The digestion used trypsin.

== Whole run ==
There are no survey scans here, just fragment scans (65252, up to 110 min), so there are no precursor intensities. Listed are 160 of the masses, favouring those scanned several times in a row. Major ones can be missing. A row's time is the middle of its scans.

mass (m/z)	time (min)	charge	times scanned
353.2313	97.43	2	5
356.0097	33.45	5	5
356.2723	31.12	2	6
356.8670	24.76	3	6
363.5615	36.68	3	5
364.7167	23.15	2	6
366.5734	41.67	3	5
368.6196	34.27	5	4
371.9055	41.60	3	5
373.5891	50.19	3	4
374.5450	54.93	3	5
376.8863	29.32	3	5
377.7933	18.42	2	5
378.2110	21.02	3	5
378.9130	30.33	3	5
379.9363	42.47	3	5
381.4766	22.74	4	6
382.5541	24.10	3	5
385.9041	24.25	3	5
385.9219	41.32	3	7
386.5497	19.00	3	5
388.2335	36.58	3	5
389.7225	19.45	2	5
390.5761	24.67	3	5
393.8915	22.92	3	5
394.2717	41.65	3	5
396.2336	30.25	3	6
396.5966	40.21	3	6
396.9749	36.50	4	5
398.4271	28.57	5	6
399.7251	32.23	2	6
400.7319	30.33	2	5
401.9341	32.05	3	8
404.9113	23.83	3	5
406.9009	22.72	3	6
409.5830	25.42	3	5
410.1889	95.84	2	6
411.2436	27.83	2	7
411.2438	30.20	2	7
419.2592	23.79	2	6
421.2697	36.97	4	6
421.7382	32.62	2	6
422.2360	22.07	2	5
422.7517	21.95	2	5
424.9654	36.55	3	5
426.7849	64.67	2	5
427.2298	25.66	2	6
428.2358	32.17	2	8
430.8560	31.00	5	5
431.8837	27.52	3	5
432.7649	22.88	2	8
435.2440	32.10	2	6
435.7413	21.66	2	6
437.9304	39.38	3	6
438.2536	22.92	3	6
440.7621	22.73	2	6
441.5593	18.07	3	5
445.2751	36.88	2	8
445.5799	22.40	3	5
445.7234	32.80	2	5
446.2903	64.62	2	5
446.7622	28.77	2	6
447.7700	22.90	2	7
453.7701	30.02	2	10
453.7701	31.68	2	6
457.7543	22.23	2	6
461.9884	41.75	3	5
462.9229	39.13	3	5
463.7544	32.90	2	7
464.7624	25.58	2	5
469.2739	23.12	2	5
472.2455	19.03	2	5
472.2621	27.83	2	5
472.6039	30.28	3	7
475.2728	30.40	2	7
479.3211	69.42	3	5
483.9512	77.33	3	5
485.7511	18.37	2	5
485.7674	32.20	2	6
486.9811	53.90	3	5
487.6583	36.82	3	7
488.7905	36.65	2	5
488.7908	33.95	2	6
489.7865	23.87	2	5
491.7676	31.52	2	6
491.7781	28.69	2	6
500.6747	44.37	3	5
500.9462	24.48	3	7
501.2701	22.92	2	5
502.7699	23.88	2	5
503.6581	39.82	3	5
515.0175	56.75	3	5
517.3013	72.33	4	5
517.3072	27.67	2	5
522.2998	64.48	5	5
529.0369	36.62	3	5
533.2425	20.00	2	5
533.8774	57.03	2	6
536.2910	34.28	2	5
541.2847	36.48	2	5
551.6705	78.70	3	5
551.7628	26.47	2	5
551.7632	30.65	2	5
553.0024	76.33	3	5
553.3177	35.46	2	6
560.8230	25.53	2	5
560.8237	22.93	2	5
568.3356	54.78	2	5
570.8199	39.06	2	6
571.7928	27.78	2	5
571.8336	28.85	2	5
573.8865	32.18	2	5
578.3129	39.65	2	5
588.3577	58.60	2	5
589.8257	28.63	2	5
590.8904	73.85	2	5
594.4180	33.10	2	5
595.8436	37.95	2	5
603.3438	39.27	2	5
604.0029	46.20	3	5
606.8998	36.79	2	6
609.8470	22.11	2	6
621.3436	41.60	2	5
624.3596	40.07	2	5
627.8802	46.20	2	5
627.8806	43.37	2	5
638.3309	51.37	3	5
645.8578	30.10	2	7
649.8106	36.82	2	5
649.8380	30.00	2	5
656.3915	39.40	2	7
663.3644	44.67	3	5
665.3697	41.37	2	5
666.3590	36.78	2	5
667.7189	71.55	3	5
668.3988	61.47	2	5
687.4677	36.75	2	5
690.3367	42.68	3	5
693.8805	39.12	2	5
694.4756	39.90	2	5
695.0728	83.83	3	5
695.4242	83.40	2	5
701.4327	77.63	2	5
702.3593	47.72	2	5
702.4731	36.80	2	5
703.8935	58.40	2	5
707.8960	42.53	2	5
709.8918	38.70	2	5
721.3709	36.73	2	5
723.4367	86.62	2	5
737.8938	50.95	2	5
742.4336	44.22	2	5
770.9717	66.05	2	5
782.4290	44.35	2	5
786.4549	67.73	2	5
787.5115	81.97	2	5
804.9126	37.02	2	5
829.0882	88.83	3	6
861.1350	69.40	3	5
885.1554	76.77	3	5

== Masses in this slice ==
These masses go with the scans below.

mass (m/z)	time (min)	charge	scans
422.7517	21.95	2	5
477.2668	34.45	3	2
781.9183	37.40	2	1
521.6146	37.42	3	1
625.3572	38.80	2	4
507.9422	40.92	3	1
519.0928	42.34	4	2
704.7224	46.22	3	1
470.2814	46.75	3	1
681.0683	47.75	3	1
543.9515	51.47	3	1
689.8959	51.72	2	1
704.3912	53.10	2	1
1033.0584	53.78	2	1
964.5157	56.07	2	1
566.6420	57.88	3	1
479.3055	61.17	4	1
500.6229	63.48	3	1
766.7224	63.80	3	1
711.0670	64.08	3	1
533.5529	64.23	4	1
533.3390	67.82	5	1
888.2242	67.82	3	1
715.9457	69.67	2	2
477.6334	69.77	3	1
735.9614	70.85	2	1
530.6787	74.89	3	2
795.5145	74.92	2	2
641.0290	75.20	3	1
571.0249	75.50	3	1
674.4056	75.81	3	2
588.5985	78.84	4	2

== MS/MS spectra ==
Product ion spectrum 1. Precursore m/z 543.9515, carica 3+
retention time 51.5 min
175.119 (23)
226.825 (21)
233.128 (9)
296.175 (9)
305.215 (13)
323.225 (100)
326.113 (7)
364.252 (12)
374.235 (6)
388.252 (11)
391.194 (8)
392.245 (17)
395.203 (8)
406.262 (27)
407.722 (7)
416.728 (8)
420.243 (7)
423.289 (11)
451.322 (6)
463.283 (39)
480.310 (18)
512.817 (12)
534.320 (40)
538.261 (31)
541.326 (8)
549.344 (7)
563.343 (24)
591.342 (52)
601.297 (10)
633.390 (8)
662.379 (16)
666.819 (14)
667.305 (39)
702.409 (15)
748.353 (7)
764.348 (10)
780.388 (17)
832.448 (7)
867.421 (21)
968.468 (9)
Fragment matches: 175.119 = y1 +R; 391.194 = y3 +SE; 538.261 = y4 +F; 667.305 = y5 +E; 780.388 = y6 +L; 867.421 = y7 +S; 968.468 = y8 +T; 392.245 = b1 +[+304.2071]-S; 463.283 = b2 +A; 591.342 = b3 +Q; 662.379 = b4 +A; 832.448 = b6-H2O; 364.252 = a1; 563.343 = a3; 305.215 = tag ion
Best match: [+304.2071]-SAQATSLEFSER
P(correct): 99%
Alternatives: none

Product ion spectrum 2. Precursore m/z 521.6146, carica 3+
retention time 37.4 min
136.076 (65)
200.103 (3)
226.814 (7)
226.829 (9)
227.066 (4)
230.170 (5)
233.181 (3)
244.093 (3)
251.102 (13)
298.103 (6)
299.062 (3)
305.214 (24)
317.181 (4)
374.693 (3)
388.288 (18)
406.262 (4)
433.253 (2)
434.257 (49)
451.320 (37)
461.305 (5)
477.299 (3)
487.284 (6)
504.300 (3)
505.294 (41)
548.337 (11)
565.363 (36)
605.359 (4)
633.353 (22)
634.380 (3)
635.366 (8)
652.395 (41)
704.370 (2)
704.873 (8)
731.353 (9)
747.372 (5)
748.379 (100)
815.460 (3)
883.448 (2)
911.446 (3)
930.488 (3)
Fragment matches: 451.320 = y1 +K[+304.2071]; 565.363 = y2 +N; 652.395 = y3 +S; 815.460 = y4 +Y; 930.488 = y5 +D; 434.257 = b1 +[+304.2071]-E; 505.294 = b2 +A; 633.353 = b3 +Q; 748.379 = b4 +D; 911.446 = b5 +Y; 548.337 = y2-NH3; 634.380 = y3-H2O; 635.366 = y3-NH3; 487.284 = b2-H2O; 731.353 = b4-NH3; 406.262 = a1; 477.299 = a2; 605.359 = a3; 883.448 = a5; 200.103 = AQ internal; 244.093 = QD internal; 251.102 = YS internal; 136.076 = Y immonium; 305.214 = tag ion
Best match: [+304.2071]-EAQDYSNK[+304.2071]
P(correct): 99%
Alternatives: none

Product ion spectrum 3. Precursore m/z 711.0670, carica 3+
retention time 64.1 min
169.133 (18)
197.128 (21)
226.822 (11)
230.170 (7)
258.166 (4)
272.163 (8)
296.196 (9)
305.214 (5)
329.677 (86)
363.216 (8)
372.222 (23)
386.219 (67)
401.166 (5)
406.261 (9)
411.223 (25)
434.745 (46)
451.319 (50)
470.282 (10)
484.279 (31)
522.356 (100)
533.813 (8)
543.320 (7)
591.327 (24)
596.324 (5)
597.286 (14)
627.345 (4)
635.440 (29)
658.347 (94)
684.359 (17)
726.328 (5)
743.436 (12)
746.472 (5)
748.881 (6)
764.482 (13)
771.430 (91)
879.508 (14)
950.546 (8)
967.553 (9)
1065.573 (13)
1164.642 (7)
Fragment matches: 451.319 = y1 +K[+304.2071]; 522.356 = y2 +A; 635.440 = y3 +I; 764.482 = y4 +E; 879.508 = y5 +D; 950.546 = y6 +A; 1065.573 = y7 +D; 1164.642 = y8 +V; 406.261 = b1 +[+304.2071]-T; 543.320 = b2 +H; 272.163 = b2^2+; 658.347 = b3 +D; 329.677 = b3^2+; 771.430 = b4 +I; 386.219 = b4^2+; 434.745 = b5^2+ +P; 967.553 = b6 +V; 484.279 = b6^2+; 533.813 = b7^2+ +V; 591.327 = b8^2+ +D; 684.359 = b10^2+ +AD; 748.881 = b11^2+ +E; 746.472 = y4-H2O; 743.436 = a4; 169.133 = PV-CO internal; 197.128 = PV internal; 296.196 = PVV internal; 401.166 = VDAD internal; 411.223 = PVVD internal; 597.286 = PVVDAD internal; 305.214 = tag ion
Best match: [+304.2071]-THDIPVVDADEIAK[+304.2071]
P(correct): 99%
Alternatives: none

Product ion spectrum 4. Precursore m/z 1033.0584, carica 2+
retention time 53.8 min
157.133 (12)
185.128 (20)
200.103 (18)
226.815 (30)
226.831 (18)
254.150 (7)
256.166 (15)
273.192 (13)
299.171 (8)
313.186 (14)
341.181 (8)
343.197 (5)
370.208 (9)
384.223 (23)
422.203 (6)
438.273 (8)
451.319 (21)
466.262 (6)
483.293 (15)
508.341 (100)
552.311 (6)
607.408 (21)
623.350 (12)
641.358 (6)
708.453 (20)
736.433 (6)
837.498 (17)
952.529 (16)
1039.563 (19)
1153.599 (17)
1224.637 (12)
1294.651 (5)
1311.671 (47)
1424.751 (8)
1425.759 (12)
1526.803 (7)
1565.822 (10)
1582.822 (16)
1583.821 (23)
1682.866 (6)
Fragment matches: 451.319 = y1 +K[+304.2071]; 508.341 = y2 +G; 607.408 = y3 +V; 708.453 = y4 +T; 837.498 = y5 +E; 952.529 = y6 +D; 1039.563 = y7 +S; 1153.599 = y8 +N; 1224.637 = y9 +A; 1311.671 = y10 +S; 1424.751 = y11 +I; 1582.822 = y13 +GT; 185.128 = b2 +AI; 256.166 = b3 +A; 384.223 = b4 +Q; 483.293 = b5 +V; 641.358 = b7 +GT; 1294.651 = y10-NH3; 466.262 = b5-NH3; 623.350 = b7-H2O; 736.433 = b8-H2O; 157.133 = a2; 200.103 = AQ internal; 299.171 = AQV internal; 313.186 = IAQ internal; 1425.759 = y11 iso1; 1583.821 = y13 iso1
Best match: AIAQVGTISANSDETVGK[+304.2071]
P(correct): 99%
Alternatives: none

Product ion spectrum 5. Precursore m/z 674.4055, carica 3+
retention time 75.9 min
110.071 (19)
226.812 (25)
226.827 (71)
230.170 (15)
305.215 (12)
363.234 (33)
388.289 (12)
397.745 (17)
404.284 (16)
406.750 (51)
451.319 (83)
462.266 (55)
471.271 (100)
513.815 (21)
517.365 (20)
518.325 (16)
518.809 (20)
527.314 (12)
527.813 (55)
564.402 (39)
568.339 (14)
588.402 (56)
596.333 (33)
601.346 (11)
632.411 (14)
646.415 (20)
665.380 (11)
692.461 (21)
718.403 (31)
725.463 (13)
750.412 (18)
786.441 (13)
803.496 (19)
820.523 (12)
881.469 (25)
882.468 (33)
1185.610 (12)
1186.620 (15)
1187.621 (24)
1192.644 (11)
Fragment matches: 451.319 = y1 +K[+304.2071]; 564.402 = y2 +L; 692.461 = y3 +Q; 820.523 = y4 +Q; 404.284 = b1 +[+304.2071]-V; 517.365 = b2 +L; 588.402 = b3 +A; 725.463 = b4 +H; 363.234 = b4^2+; 406.750 = b5^2+ +S; 471.271 = b6^2+ +E; 527.813 = b7^2+ +L; 601.346 = b8^2+ +F; 665.380 = b9^2+ +Q; 803.496 = y4-NH3; 397.745 = b5-H2O^2+; 462.266 = b6-H2O^2+; 518.809 = b7-H2O^2+; 110.071 = H immonium; 305.215 = tag ion
Best match: [+304.2071]-VLAHSELFQQLK[+304.2071]
P(correct): 99%
Alternatives: none

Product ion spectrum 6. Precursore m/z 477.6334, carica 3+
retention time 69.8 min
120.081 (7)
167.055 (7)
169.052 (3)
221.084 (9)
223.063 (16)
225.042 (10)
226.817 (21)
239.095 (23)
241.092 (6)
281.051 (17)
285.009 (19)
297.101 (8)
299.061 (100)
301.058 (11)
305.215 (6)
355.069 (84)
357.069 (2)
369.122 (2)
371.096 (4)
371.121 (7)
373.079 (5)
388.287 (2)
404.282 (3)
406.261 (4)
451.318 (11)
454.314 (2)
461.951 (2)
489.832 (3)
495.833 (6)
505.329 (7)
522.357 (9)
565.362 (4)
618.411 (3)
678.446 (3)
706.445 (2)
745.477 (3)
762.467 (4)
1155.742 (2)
Fragment matches: 451.318 = y1 +K[+304.2071]; 522.357 = y2 +A; 406.261 = b1 +[+304.2071]-T; 505.329 = b2 +V; 618.411 = b3 +L; 762.467 = b5 +SG; 120.081 = F immonium; 305.215 = tag ion
Best match: [+304.2071]-TVLSGFAK[+304.2071]
P(correct): 90%
Alternatives: none

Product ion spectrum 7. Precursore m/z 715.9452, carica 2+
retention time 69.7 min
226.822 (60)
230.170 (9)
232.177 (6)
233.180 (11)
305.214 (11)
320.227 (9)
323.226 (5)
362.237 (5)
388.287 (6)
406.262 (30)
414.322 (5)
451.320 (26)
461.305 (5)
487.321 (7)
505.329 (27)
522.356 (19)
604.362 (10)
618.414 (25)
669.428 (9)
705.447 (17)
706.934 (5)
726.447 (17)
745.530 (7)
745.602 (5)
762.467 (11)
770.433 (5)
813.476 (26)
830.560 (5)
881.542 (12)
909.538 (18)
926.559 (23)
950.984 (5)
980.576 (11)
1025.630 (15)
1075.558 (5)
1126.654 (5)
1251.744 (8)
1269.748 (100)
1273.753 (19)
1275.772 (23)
The same neutral mass as scan 6, in a different charge state and at about the same time. The peaks in common include scan 6's b1, b2, b3, b5, y1 and y2.
Fragment matches: 451.320 = y1 +K[+304.2071]; 522.356 = y2 +A; 669.428 = y3 +F; 726.447 = y4 +G; 813.476 = y5 +S; 926.559 = y6 +L; 1025.630 = y7 +V; 406.262 = b1 +[+304.2071]-T; 505.329 = b2 +V; 618.414 = b3 +L; 705.447 = b4 +S; 762.467 = b5 +G; 909.538 = b6 +F; 980.576 = b7 +A; 487.321 = b2-H2O; 881.542 = a6; 706.934 = prec-H2O^2+; 305.214 = tag ion
Best match: [+304.2071]-TVLSGFAK[+304.2071]
P(correct): 99%
Alternatives: none

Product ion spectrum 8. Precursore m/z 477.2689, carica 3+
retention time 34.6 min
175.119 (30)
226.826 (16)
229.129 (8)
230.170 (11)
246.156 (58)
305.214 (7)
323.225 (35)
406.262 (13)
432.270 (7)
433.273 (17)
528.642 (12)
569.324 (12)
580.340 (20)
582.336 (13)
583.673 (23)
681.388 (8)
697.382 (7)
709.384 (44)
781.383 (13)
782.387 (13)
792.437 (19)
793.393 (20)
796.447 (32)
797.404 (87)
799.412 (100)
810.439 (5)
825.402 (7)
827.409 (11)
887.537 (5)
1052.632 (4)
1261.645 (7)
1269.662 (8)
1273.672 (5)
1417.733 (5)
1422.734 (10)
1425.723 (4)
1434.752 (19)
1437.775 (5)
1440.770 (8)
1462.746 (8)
Fragment matches: -
Best match: unassigned

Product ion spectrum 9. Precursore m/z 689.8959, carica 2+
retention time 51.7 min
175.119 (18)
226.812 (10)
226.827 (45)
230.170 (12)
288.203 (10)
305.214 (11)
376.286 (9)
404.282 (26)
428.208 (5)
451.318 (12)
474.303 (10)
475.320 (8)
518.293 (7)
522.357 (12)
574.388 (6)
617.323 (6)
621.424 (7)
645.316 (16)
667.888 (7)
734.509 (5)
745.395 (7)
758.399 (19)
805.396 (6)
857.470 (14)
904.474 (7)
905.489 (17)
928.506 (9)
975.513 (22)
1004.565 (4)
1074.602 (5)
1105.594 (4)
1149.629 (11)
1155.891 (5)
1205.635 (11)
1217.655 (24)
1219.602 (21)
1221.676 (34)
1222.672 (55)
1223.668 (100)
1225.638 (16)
Fragment matches: 175.119 = y1 +R; 474.303 = y4 +VTV; 805.396 = y7 +DSE; 904.474 = y8 +V; 975.513 = y9 +A; 404.282 = b1 +[+304.2071]-V; 475.320 = b2 +A; 574.388 = b3 +V; 905.489 = b6 +DSE; 1004.565 = b7 +V; 1105.594 = b8 +T; 376.286 = a1; 305.214 = tag ion
Best match: [+304.2071]-VAVDSEVTVR
P(correct): 99%
Alternatives: none

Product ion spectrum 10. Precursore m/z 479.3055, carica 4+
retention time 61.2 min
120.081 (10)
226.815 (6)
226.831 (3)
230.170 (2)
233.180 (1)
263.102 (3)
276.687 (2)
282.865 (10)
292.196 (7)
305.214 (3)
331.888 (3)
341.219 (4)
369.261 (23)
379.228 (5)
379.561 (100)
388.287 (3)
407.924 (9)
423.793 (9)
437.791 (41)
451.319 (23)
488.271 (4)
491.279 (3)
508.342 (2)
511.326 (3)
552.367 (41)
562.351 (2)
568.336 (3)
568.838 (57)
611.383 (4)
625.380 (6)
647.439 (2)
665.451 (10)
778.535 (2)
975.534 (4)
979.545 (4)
Fragment matches: 451.319 = y1 +K[+304.2071]; 552.367 = y2 +T; 276.687 = y2^2+; 665.451 = y3 +L; 778.535 = y4 +I; 369.261 = b1^2+ +[+304.2071]-K[+304.2071]; 437.791 = b2^2+ +H; 292.196 = b2^3+; 511.326 = b3^2+ +F; 341.219 = b3^3+; 568.838 = b4^2+ +D; 379.561 = b4^3+; 625.380 = b5^2+ +I; 647.439 = y3-H2O; 263.102 = FD internal; 120.081 = F immonium; 305.214 = tag ion
Best match: [+304.2071]-K[+304.2071]HFDILTK[+304.2071]
P(correct): 50%
Alternatives: [+304.2071]-K[+304.2071]HFDLLTK[+304.2071] (confidence 50%)
These differ only by I and L, which have the same mass.

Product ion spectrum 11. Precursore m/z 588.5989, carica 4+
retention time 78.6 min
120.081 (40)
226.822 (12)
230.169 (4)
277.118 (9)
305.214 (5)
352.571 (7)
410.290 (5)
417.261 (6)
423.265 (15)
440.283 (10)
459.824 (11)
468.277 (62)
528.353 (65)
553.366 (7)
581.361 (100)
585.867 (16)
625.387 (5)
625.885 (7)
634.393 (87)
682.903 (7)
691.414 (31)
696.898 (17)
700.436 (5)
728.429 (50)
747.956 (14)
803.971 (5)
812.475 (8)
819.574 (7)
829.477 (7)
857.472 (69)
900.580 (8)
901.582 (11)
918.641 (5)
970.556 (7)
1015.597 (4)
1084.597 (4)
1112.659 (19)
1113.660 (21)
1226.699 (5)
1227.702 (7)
Fragment matches: 819.574 = y4; 410.290 = y4^2+; 918.641 = y5 +V; 459.824 = y5^2+; 528.353 = y6^2+ +H; 352.571 = y6^3+; 585.867 = y7^2+ +D; 634.393 = y8^2+ +P; 423.265 = y8^3+; 691.414 = y9^2+ +N; 747.956 = y10^2+ +L; 812.475 = y11^2+ +E; 468.277 = b1 +[+304.2071]-Y; 581.361 = b2 +I; 728.429 = b3 +F; 857.472 = b4 +E; 970.556 = b5 +L; 1084.597 = b6 +N; 625.387 = y8-H2O^2+; 625.885 = y8-NH3^2+; 682.903 = y9-NH3^2+; 803.971 = y11-NH3^2+; 440.283 = a1; 553.366 = a2; 700.436 = a3; 829.477 = a4; 277.118 = FE internal; 120.081 = F immonium; 305.214 = tag ion
Best match: [+304.2071]-YIFELNPDHVLVK[+304.2071]R
P(correct): 99%
Alternatives: none

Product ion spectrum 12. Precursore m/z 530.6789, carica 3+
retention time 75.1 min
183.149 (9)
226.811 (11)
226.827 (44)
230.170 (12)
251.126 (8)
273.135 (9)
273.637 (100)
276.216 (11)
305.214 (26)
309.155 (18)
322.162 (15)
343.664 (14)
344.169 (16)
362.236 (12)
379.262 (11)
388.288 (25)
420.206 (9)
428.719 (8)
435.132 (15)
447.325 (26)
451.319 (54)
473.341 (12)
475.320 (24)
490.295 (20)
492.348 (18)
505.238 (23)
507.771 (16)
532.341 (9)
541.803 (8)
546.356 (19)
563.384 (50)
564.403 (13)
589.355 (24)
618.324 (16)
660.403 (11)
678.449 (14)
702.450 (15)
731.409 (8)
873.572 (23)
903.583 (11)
Fragment matches: 451.319 = y1 +K[+304.2071]; 564.403 = y2 +L; 678.449 = y4 +GG; 362.236 = b1 +[+304.2071]-G; 490.295 = b2 +Q; 589.355 = b3 +V; 702.450 = b4 +L; 305.214 = tag ion
Best match: [+304.2071]-GQVLPIGGLK[+304.2071]
P(correct): 99%
Alternatives: none

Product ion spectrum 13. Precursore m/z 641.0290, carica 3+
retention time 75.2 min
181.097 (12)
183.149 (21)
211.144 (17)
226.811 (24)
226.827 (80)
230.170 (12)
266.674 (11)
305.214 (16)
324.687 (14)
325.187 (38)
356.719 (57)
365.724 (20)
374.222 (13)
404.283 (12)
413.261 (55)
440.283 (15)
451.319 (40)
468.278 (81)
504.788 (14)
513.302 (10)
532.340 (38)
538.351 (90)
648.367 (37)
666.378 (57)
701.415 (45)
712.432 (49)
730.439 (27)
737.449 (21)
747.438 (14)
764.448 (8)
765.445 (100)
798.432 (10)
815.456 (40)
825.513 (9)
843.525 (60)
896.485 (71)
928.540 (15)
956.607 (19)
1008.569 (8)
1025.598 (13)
Fragment matches: 451.319 = y1 +K[+304.2071]; 538.351 = y2 +S; 701.415 = y3 +Y; 815.456 = y4 +N; 928.540 = y5 +L; 1025.598 = y6 +P; 513.302 = y6^2+; 468.278 = b1 +[+304.2071]-Y; 666.378 = b3 +PT; 765.445 = b4 +V; 896.485 = b5 +M; 798.432 = y4-NH3; 1008.569 = y6-NH3; 504.788 = y6-NH3^2+; 648.367 = b3-H2O; 747.438 = b4-H2O; 440.283 = a1; 737.449 = a4; 183.149 = PL-CO internal; 211.144 = PL internal; 325.187 = PLN internal; 305.214 = tag ion
Best match: [+304.2071]-YPTVMPLNYSK[+304.2071]
P(correct): 99%
Alternatives: none

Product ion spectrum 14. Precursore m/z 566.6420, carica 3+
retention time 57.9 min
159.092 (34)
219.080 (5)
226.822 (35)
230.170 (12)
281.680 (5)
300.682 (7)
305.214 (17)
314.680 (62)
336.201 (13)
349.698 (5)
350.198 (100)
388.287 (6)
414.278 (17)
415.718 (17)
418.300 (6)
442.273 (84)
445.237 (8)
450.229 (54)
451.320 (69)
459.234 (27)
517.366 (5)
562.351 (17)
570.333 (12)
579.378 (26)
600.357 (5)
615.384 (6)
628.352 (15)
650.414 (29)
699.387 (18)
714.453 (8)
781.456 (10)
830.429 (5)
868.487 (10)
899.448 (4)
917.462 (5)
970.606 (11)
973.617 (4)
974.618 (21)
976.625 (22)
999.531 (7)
Fragment matches: 451.320 = y1 +K[+304.2071]; 579.378 = y2 +Q; 650.414 = y3 +A; 781.456 = y4 +M; 868.487 = y5 +S; 999.531 = y6 +M; 442.273 = b1 +[+304.2071]-H; 628.352 = b2 +W; 314.680 = b2^2+; 699.387 = b3 +A; 350.198 = b3^2+; 830.429 = b4 +M; 415.718 = b4^2+; 917.462 = b5 +S; 459.234 = b5^2+; 562.351 = y2-NH3; 281.680 = y2-NH3^2+; 899.448 = b5-H2O; 450.229 = b5-H2O^2+; 414.278 = a1; 600.357 = a2; 219.080 = MS internal; 159.092 = W immonium; 305.214 = tag ion
Best match: [+304.2071]-HWAMSMAQK[+304.2071]
P(correct): 99%
Alternatives: none

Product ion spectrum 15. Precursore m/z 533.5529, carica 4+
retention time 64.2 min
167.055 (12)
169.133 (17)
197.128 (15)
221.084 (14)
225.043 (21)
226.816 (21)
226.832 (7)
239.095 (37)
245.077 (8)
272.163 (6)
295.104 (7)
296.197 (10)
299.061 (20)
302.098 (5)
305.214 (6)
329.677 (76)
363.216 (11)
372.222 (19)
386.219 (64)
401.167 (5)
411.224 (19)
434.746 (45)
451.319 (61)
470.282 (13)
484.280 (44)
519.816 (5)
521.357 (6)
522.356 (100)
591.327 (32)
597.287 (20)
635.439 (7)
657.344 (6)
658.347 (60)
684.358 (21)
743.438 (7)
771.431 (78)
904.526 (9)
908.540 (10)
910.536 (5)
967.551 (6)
The same neutral mass as scan 3, in a different charge state and at about the same time. Shared peaks include that scan's b5^2+, b6, b6^2+, b8^2+, b10^2+, y1, y2 and y3.
Fragment matches: 451.319 = y1 +K[+304.2071]; 522.356 = y2 +A; 635.439 = y3 +I; 272.163 = b2^2+ +[+304.2071]-TH; 658.347 = b3 +D; 329.677 = b3^2+; 771.431 = b4 +I; 386.219 = b4^2+; 434.746 = b5^2+ +P; 967.551 = b6 +V; 484.280 = b6^2+; 591.327 = b8^2+ +VD; 684.358 = b10^2+ +AD; 743.438 = a4; 169.133 = PV-CO internal; 197.128 = PV internal; 245.077 = DE internal; 296.197 = PVV internal; 302.098 = DAD internal; 401.167 = VDAD internal; 411.224 = PVVD internal; 597.287 = PVVDAD internal; 305.214 = tag ion
Best match: [+304.2071]-THDIPVVDADEIAK[+304.2071]
P(correct): 99%
Alternatives: none

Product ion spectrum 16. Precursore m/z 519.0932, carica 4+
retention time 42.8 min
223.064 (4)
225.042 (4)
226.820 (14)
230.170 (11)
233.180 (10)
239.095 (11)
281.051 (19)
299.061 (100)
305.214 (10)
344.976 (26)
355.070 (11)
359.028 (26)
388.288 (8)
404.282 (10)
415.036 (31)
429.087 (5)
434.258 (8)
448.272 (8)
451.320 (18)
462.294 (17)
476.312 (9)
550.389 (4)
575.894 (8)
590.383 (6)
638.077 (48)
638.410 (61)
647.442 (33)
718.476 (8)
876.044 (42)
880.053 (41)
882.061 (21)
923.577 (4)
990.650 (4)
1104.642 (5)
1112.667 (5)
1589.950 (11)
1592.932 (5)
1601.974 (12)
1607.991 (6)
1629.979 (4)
Fragment matches: 451.320 = y1 +K[+304.2071]; 550.389 = y2 +V; 647.442 = y3 +P; 718.476 = y4 +A; 575.894 = y5^2+ +K[+304.2071]; 923.577 = b3 +[+304.2071]-K[+304.2071]AD; 462.294 = b3^2+; 476.312 = b5^3+ +K[+304.2071]A; 305.214 = tag ion
Best match: [+304.2071]-K[+304.2071]ADK[+304.2071]APVK[+304.2071]
P(correct): 90%
Alternatives: none

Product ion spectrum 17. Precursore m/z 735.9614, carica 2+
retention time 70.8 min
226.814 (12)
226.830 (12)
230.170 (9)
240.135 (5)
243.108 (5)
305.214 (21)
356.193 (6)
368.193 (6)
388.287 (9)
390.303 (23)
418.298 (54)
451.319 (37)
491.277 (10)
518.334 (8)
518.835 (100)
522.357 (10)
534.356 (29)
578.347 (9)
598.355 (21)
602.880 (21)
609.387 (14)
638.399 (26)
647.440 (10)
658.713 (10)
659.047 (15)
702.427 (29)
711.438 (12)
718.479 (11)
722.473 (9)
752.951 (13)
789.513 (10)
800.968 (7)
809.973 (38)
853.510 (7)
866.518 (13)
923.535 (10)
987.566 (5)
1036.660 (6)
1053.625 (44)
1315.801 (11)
Fragment matches: 451.319 = y1 +K[+304.2071]; 522.357 = y2 +A; 609.387 = y3 +S; 722.473 = y4 +L; 1053.625 = y7 +PAY; 418.298 = b1 +[+304.2071]-I; 390.303 = a1; 305.214 = tag ion
Best match: [+304.2071]-IPAYLSAK[+304.2071]
P(correct): 99%
Alternatives: none

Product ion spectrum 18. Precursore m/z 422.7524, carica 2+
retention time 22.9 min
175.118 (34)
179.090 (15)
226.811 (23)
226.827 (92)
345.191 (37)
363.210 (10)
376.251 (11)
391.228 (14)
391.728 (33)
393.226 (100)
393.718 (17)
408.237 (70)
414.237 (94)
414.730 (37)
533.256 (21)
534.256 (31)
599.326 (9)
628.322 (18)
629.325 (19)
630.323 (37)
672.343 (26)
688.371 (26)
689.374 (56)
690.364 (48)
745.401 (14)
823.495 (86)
Fragment matches: -
Best match: unassigned

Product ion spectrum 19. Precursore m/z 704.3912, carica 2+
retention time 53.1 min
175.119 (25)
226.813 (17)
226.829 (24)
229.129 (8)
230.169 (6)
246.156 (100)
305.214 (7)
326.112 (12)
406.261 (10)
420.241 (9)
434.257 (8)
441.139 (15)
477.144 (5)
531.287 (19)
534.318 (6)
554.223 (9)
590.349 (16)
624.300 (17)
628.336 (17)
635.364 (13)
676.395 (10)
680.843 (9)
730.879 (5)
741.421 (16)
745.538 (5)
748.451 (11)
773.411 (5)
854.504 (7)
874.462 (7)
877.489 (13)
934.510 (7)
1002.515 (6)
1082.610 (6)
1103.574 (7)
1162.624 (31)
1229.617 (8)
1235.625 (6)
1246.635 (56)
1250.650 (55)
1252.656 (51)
Fragment matches: 175.119 = y1 +R; 246.156 = y2 +A; 531.287 = y5 +GLD; 773.411 = y7 +LE; 874.462 = y8 +T; 1002.515 = y9 +Q; 406.261 = b1 +[+304.2071]-T; 534.318 = b2 +Q; 635.364 = b3 +T; 748.451 = b4 +L; 877.489 = b5 +E; 934.510 = b6 +G; 1162.624 = b8 +LD; 229.129 = y2-NH3; 305.214 = tag ion
Best match: [+304.2071]-TQTLEGLDAR
P(correct): 99%
Alternatives: none

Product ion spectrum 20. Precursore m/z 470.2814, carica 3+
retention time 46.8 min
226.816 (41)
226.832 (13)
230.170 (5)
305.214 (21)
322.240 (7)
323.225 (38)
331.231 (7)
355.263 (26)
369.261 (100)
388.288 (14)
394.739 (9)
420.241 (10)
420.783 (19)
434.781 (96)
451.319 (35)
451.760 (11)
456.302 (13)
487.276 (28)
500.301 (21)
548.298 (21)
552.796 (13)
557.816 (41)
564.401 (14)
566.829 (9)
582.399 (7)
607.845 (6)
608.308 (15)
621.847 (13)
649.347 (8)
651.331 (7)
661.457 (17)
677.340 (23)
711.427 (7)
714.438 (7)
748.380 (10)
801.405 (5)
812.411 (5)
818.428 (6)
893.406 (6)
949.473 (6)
Fragment matches: 451.319 = y1 +K[+304.2071]; 564.401 = y2 +L; 661.457 = y3 +P; 331.231 = y3^2+; 420.241 = b1 +[+304.2071]-D; 548.298 = b2 +Q; 677.340 = b3 +E; 748.380 = b4 +A; 649.347 = a3; 305.214 = tag ion
Best match: [+304.2071]-DQEAPLK[+304.2071]
P(correct): 99%
Alternatives: none

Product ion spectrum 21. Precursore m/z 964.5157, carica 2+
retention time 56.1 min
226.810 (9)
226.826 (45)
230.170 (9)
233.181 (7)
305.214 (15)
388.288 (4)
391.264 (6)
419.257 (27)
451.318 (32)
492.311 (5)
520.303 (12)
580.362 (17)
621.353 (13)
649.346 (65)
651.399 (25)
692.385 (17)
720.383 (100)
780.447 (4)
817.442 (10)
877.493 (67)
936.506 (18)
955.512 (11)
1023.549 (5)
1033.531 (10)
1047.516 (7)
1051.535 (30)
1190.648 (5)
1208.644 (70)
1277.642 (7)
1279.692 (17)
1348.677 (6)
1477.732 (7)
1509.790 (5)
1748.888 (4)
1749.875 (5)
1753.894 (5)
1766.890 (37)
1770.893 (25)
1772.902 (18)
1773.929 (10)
Fragment matches: 451.318 = y1 +K[+304.2071]; 580.362 = y2 +E; 651.399 = y3 +A; 780.447 = y4 +E; 877.493 = y5 +P; 1208.644 = y8 +PFS; 1279.692 = y9 +A; 1509.790 = y11 +TE; 419.257 = b1 +[+304.2071]-N; 520.303 = b2 +T; 649.346 = b3 +E; 720.383 = b4 +A; 817.442 = b5 +P; 1051.535 = b7 +FS; 1277.642 = b9 +PE; 1348.677 = b10 +A; 1190.648 = y8-H2O; 1033.531 = b7-H2O; 391.264 = a1; 492.311 = a2; 621.353 = a3; 692.385 = a4; 955.512 = prec-H2O^2+; 305.214 = tag ion
Best match: [+304.2071]-NTEAPFSPEAEK[+304.2071]
P(correct): 99%
Alternatives: none

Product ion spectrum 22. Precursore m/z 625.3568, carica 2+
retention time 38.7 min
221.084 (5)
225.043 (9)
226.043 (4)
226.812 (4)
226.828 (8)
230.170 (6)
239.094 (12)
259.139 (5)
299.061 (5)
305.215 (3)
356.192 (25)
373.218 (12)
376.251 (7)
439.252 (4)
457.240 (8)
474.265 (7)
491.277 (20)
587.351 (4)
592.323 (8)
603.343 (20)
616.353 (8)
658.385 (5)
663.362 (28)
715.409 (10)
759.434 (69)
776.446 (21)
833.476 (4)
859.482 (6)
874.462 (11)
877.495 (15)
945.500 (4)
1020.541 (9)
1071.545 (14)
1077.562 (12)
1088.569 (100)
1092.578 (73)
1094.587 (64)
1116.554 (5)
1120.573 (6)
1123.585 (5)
Fragment matches: 373.218 = y3 +PTR; 474.265 = y4 +T; 587.351 = y5 +I; 658.385 = y6 +A; 759.434 = y7 +T; 874.462 = y8 +D; 376.251 = b1 +[+304.2071]-A; 491.277 = b2 +D; 592.323 = b3 +T; 663.362 = b4 +A; 776.446 = b5 +I; 877.495 = b6 +T; 259.139 = y2-NH3; 356.192 = y3-NH3; 457.240 = y4-NH3; 859.482 = b6-H2O; 616.353 = prec-H2O^2+; 305.215 = tag ion
Best match: [+304.2071]-ADTAITPTR
P(correct): 99%
Alternatives: none

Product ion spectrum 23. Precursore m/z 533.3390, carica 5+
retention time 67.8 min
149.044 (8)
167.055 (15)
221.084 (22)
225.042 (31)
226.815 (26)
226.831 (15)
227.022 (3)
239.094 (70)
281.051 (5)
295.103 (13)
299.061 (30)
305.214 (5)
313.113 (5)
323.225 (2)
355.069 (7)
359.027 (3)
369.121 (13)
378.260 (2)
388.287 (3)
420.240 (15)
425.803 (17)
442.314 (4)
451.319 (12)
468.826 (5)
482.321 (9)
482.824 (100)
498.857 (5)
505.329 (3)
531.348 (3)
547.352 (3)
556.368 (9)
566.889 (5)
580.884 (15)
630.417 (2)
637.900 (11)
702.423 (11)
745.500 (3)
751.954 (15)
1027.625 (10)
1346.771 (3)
Fragment matches: 451.319 = y1 +K[+304.2071]; 442.314 = y2^2+ +K[+304.2071]; 498.857 = y3^2+ +L; 556.368 = y4^2+ +D; 637.900 = y5^2+ +Y; 702.423 = y6^2+ +E; 751.954 = y7^2+ +V; 425.803 = b2^2+ +[+304.2071]-IK[+304.2071]; 482.824 = b3^2+ +N; 531.348 = b4^2+ +P; 580.884 = b5^2+ +V; 630.417 = b6^2+ +V; 305.214 = tag ion
Best match: [+304.2071]-IK[+304.2071]NPVVEYDLK[+304.2071]K[+304.2071]
P(correct): 99%
Alternatives: none

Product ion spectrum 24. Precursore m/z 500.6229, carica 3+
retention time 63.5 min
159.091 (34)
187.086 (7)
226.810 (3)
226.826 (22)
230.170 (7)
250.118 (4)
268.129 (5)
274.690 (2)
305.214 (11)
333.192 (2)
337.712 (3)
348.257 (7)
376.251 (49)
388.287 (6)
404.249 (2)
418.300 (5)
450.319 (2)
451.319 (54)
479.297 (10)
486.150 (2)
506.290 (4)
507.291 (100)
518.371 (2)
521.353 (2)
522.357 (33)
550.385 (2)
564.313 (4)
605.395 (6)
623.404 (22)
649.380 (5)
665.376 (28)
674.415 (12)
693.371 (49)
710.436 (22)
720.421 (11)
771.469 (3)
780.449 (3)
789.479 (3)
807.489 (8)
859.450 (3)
Fragment matches: 451.319 = y1 +K[+304.2071]; 522.357 = y2 +A; 623.404 = y3 +T; 710.436 = y4 +S; 807.489 = y5 +P; 404.249 = y5^2+; 376.251 = b1 +[+304.2071]-A; 507.291 = b2 +M; 693.371 = b3 +W; 605.395 = y3-H2O; 789.479 = y5-H2O; 859.450 = b5-H2O; 348.257 = a1; 479.297 = a2; 665.376 = a3; 159.091 = W immonium; 305.214 = tag ion
Best match: [+304.2071]-AMWPSTAK[+304.2071]
P(correct): 99%
Alternatives: none

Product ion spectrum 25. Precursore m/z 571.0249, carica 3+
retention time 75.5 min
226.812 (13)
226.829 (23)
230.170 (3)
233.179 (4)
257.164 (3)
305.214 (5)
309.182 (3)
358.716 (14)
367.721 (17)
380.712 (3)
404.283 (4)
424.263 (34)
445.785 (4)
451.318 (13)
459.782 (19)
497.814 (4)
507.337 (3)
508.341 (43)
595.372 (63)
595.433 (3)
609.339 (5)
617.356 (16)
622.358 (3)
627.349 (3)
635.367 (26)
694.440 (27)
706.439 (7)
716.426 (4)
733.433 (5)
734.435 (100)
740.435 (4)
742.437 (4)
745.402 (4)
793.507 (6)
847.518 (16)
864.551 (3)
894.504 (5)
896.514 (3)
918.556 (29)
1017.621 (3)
Fragment matches: 451.318 = y1 +K[+304.2071]; 508.341 = y2 +G; 595.372 = y3 +S; 694.440 = y4 +V; 793.507 = y5 +V; 864.551 = y6 +A; 404.283 = b1 +[+304.2071]-V; 635.367 = b4 +SGS; 734.435 = b5 +V; 847.518 = b6 +I; 918.556 = b7 +A; 1017.621 = b8 +V; 424.263 = y6-NH3^2+; 617.356 = b4-H2O; 716.426 = b5-H2O; 706.439 = a5; 305.214 = tag ion
Best match: [+304.2071]-VSGSVIAVVSGK[+304.2071]
P(correct): 99%
Alternatives: none

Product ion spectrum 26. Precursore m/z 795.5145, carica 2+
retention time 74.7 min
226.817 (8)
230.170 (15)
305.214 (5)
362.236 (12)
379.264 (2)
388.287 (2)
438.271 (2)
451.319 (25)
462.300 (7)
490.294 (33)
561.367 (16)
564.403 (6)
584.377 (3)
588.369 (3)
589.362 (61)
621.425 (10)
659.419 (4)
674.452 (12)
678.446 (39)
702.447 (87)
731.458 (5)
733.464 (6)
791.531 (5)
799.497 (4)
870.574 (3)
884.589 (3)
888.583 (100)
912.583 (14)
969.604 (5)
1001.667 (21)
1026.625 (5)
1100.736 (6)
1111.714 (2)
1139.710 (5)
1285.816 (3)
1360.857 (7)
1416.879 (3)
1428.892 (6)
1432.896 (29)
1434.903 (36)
The same neutral mass as scan 12, at another charge and at about the same time. Recurring here: that scan's b1, b2, b3, b4, y1, y2 and y4.
Fragment matches: 451.319 = y1 +K[+304.2071]; 564.403 = y2 +L; 621.425 = y3 +G; 678.446 = y4 +G; 791.531 = y5 +I; 888.583 = y6 +P; 1001.667 = y7 +L; 1100.736 = y8 +V; 362.236 = b1 +[+304.2071]-G; 490.294 = b2 +Q; 589.362 = b3 +V; 702.447 = b4 +L; 799.497 = b5 +P; 912.583 = b6 +I; 969.604 = b7 +G; 1026.625 = b8 +G; 1139.710 = b9 +L; 462.300 = a2; 561.367 = a3; 674.452 = a4; 884.589 = a6; 1111.714 = a9; 438.271 = QVLP internal; 305.214 = tag ion
Best match: [+304.2071]-GQVLPIGGLK[+304.2071]
P(correct): 99%
Alternatives: none

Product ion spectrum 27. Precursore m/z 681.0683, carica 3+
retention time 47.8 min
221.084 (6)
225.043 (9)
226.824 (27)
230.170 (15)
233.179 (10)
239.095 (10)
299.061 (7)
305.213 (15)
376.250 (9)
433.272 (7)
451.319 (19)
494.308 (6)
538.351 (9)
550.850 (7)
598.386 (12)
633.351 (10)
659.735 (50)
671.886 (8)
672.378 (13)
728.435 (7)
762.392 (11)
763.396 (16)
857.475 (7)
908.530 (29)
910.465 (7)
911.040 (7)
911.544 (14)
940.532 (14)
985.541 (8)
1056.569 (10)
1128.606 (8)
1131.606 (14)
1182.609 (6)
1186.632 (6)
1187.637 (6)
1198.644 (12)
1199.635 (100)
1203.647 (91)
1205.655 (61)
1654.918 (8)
Fragment matches: 451.319 = y1 +K[+304.2071]; 538.351 = y2 +S; 494.308 = b3^2+ +[+304.2071]-SK[+304.2071]Y; 550.850 = b4^2+ +L; 1199.635 = y8-H2O; 659.735 = prec-CH4SO^3+; 305.213 = tag ion
Best match: [+304.2071]-SK[+304.2071]YLGQM[+15.9949]ASK[+304.2071]
P(correct): 90%
Alternatives: none

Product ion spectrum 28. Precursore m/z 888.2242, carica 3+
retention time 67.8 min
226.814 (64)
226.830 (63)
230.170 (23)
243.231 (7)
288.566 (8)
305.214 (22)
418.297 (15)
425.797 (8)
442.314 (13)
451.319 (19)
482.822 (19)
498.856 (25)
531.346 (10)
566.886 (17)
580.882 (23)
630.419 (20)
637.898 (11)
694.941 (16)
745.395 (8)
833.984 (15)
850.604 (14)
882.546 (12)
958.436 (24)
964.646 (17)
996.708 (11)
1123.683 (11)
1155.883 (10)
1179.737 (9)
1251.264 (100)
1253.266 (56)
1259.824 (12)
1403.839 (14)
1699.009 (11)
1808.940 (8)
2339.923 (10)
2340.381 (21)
Same neutral mass as scan 23, in a different charge state and at about the same time. Shared peaks include that scan's b3^2+, b4^2+, b5^2+, b6^2+, y1, y2^2+, y3^2+ and y5^2+.
Fragment matches: 451.319 = y1 +K[+304.2071]; 442.314 = y2^2+ +K[+304.2071]; 996.708 = y3 +L; 498.856 = y3^2+; 637.898 = y5^2+ +YD; 1403.839 = y6 +E; 1699.009 = y9 +PVV; 418.297 = b1 +[+304.2071]-I; 850.604 = b2 +K[+304.2071]; 425.797 = b2^2+; 964.646 = b3 +N; 482.822 = b3^2+; 531.346 = b4^2+ +P; 580.882 = b5^2+ +V; 1259.824 = b6 +V; 630.419 = b6^2+; 694.941 = b7^2+ +E; 833.984 = b9^2+ +YD; 882.546 = prec-NH3^3+; 305.214 = tag ion
Best match: [+304.2071]-IK[+304.2071]NPVVEYDLK[+304.2071]K[+304.2071]
P(correct): 99%
Alternatives: none

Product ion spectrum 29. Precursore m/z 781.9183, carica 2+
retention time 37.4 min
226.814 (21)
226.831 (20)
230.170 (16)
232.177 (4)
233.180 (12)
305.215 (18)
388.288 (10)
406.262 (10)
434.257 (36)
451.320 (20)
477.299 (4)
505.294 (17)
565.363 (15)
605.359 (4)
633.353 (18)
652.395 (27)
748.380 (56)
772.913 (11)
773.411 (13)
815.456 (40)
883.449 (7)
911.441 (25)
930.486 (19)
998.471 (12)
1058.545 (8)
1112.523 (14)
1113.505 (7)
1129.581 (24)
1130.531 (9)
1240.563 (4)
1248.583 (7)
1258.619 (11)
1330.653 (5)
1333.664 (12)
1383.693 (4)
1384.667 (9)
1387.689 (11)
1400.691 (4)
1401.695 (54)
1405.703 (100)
Same neutral mass as scan 2, in a different charge state and at about the same time. Shared peaks include scan 2's b3, b4, b5, y1, y2, y3, y4 and y5.
Fragment matches: 451.320 = y1 +K[+304.2071]; 565.363 = y2 +N; 652.395 = y3 +S; 815.456 = y4 +Y; 930.486 = y5 +D; 1058.545 = y6 +Q; 1129.581 = y7 +A; 434.257 = b1 +[+304.2071]-E; 505.294 = b2 +A; 633.353 = b3 +Q; 748.380 = b4 +D; 911.441 = b5 +Y; 998.471 = b6 +S; 1112.523 = b7 +N; 406.262 = a1; 477.299 = a2; 605.359 = a3; 883.449 = a5; 772.913 = prec-H2O^2+; 773.411 = prec-NH3^2+; 305.215 = tag ion
Best match: [+304.2071]-EAQDYSNK[+304.2071]
P(correct): 99%
Alternatives: none

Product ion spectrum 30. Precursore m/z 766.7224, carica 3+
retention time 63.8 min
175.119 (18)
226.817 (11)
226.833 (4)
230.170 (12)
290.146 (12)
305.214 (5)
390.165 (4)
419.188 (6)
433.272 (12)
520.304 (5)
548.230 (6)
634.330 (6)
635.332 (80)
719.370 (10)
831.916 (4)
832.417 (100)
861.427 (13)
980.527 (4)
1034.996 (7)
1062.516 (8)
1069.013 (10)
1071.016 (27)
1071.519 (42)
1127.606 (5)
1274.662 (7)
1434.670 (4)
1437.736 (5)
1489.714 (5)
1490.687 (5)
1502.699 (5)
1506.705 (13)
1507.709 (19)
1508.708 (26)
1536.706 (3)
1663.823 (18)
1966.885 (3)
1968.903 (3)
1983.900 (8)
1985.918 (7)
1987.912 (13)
Fragment matches: 175.119 = y1 +R; 290.146 = y2 +D; 419.188 = y3 +E; 548.230 = y4 +E; 980.527 = y5 +K[+304.2071]; 1127.606 = y6 +F; 1274.662 = y7 +F; 1437.736 = y8 +Y; 719.370 = y8^2+; 1663.823 = y10 +PE; 832.417 = y10^2+; 433.272 = b1 +[+304.2071]-Q; 520.304 = b2 +S; 635.332 = b3 +D; 861.427 = b5 +PE; 1062.516 = b12^2+; 390.165 = PEY internal; 305.214 = tag ion
Best match: [+304.2071]-QSDPEYFFK[+304.2071]EEDR
P(correct): 99%
Alternatives: none

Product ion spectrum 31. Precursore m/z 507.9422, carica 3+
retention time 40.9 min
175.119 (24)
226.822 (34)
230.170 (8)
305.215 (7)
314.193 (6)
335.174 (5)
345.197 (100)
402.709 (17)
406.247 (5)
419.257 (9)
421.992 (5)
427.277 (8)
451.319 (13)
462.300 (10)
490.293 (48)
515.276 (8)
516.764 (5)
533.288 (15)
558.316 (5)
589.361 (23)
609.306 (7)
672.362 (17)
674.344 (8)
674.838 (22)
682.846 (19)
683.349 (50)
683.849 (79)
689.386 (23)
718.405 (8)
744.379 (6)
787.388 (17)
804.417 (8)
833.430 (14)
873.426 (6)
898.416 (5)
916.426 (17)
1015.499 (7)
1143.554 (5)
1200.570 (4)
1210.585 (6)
Fragment matches: 175.119 = y1 +R; 689.386 = y6; 345.197 = y6^2+; 804.417 = y7 +D; 402.709 = y7^2+; 516.764 = y9^2+ +VE; 419.257 = b2 +[+304.2071]-GG; 490.293 = b3 +A; 589.361 = b4 +V; 718.405 = b5 +E; 833.430 = b6 +D; 314.193 = y2-NH3; 427.277 = y3-NH3; 558.316 = y4-NH3; 672.362 = y6-NH3; 787.388 = y7-NH3; 916.426 = y8-NH3; 1015.499 = y9-NH3; 1143.554 = y11-NH3; 462.300 = a3; 305.215 = tag ion
Best match: [+304.2071]-GGAVEDGGMLRR
P(correct): 99%
Alternatives: none

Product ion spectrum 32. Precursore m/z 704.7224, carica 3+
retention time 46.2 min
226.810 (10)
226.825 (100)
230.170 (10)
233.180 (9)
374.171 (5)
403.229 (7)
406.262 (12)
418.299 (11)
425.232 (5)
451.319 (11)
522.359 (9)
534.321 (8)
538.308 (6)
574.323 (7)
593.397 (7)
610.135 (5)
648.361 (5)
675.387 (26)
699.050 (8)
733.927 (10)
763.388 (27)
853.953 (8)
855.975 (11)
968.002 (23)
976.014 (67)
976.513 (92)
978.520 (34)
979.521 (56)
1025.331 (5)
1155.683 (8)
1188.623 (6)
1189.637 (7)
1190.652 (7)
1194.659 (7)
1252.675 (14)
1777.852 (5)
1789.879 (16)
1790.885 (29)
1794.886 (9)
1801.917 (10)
Fragment matches: 403.229 = y3 +VER; 675.387 = y9^2+; 853.953 = y12^2+ +QND; 406.262 = b1 +[+304.2071]-T; 534.321 = b2 +Q; 648.361 = b3 +N; 763.388 = b4 +D; 733.927 = b8^2+; 699.050 = prec-NH3^3+
Best match: [+304.2071]-TQNDASLK[+304.2071]NEVER
P(correct): 99%
Alternatives: none

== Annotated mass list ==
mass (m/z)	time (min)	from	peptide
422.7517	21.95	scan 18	unknown
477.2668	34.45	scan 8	unknown
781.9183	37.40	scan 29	[+304.2071]-EAQDYSNK[+304.2071]
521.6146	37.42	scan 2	[+304.2071]-EAQDYSNK[+304.2071]
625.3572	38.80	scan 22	[+304.2071]-ADTAITPTR
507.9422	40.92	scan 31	[+304.2071]-GGAVEDGGMLRR
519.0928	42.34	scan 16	[+304.2071]-K[+304.2071]ADK[+304.2071]APVK[+304.2071]
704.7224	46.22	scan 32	[+304.2071]-TQNDASLK[+304.2071]NEVER
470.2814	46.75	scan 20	[+304.2071]-DQEAPLK[+304.2071]
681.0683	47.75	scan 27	[+304.2071]-SK[+304.2071]YLGQM[+15.9949]ASK[+304.2071]
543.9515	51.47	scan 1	[+304.2071]-SAQATSLEFSER
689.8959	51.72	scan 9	[+304.2071]-VAVDSEVTVR
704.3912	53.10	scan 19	[+304.2071]-TQTLEGLDAR
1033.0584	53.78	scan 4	AIAQVGTISANSDETVGK[+304.2071]
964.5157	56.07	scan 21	[+304.2071]-NTEAPFSPEAEK[+304.2071]
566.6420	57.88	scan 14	[+304.2071]-HWAMSMAQK[+304.2071]
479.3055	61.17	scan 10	[+304.2071]-K[+304.2071]HFDILTK[+304.2071] (I or L uncertain)
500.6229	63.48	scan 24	[+304.2071]-AMWPSTAK[+304.2071]
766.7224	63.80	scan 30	[+304.2071]-QSDPEYFFK[+304.2071]EEDR
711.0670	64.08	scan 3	[+304.2071]-THDIPVVDADEIAK[+304.2071]
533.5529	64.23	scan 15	[+304.2071]-THDIPVVDADEIAK[+304.2071]
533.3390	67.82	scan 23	[+304.2071]-IK[+304.2071]NPVVEYDLK[+304.2071]K[+304.2071]
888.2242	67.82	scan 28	[+304.2071]-IK[+304.2071]NPVVEYDLK[+304.2071]K[+304.2071]
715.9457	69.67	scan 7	[+304.2071]-TVLSGFAK[+304.2071]
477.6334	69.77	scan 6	[+304.2071]-TVLSGFAK[+304.2071]
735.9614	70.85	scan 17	[+304.2071]-IPAYLSAK[+304.2071]
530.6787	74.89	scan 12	[+304.2071]-GQVLPIGGLK[+304.2071]
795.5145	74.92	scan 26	[+304.2071]-GQVLPIGGLK[+304.2071]
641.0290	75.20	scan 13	[+304.2071]-YPTVMPLNYSK[+304.2071]
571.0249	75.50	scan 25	[+304.2071]-VSGSVIAVVSGK[+304.2071]
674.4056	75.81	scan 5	[+304.2071]-VLAHSELFQQLK[+304.2071]
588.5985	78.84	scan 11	[+304.2071]-YIFELNPDHVLVK[+304.2071]R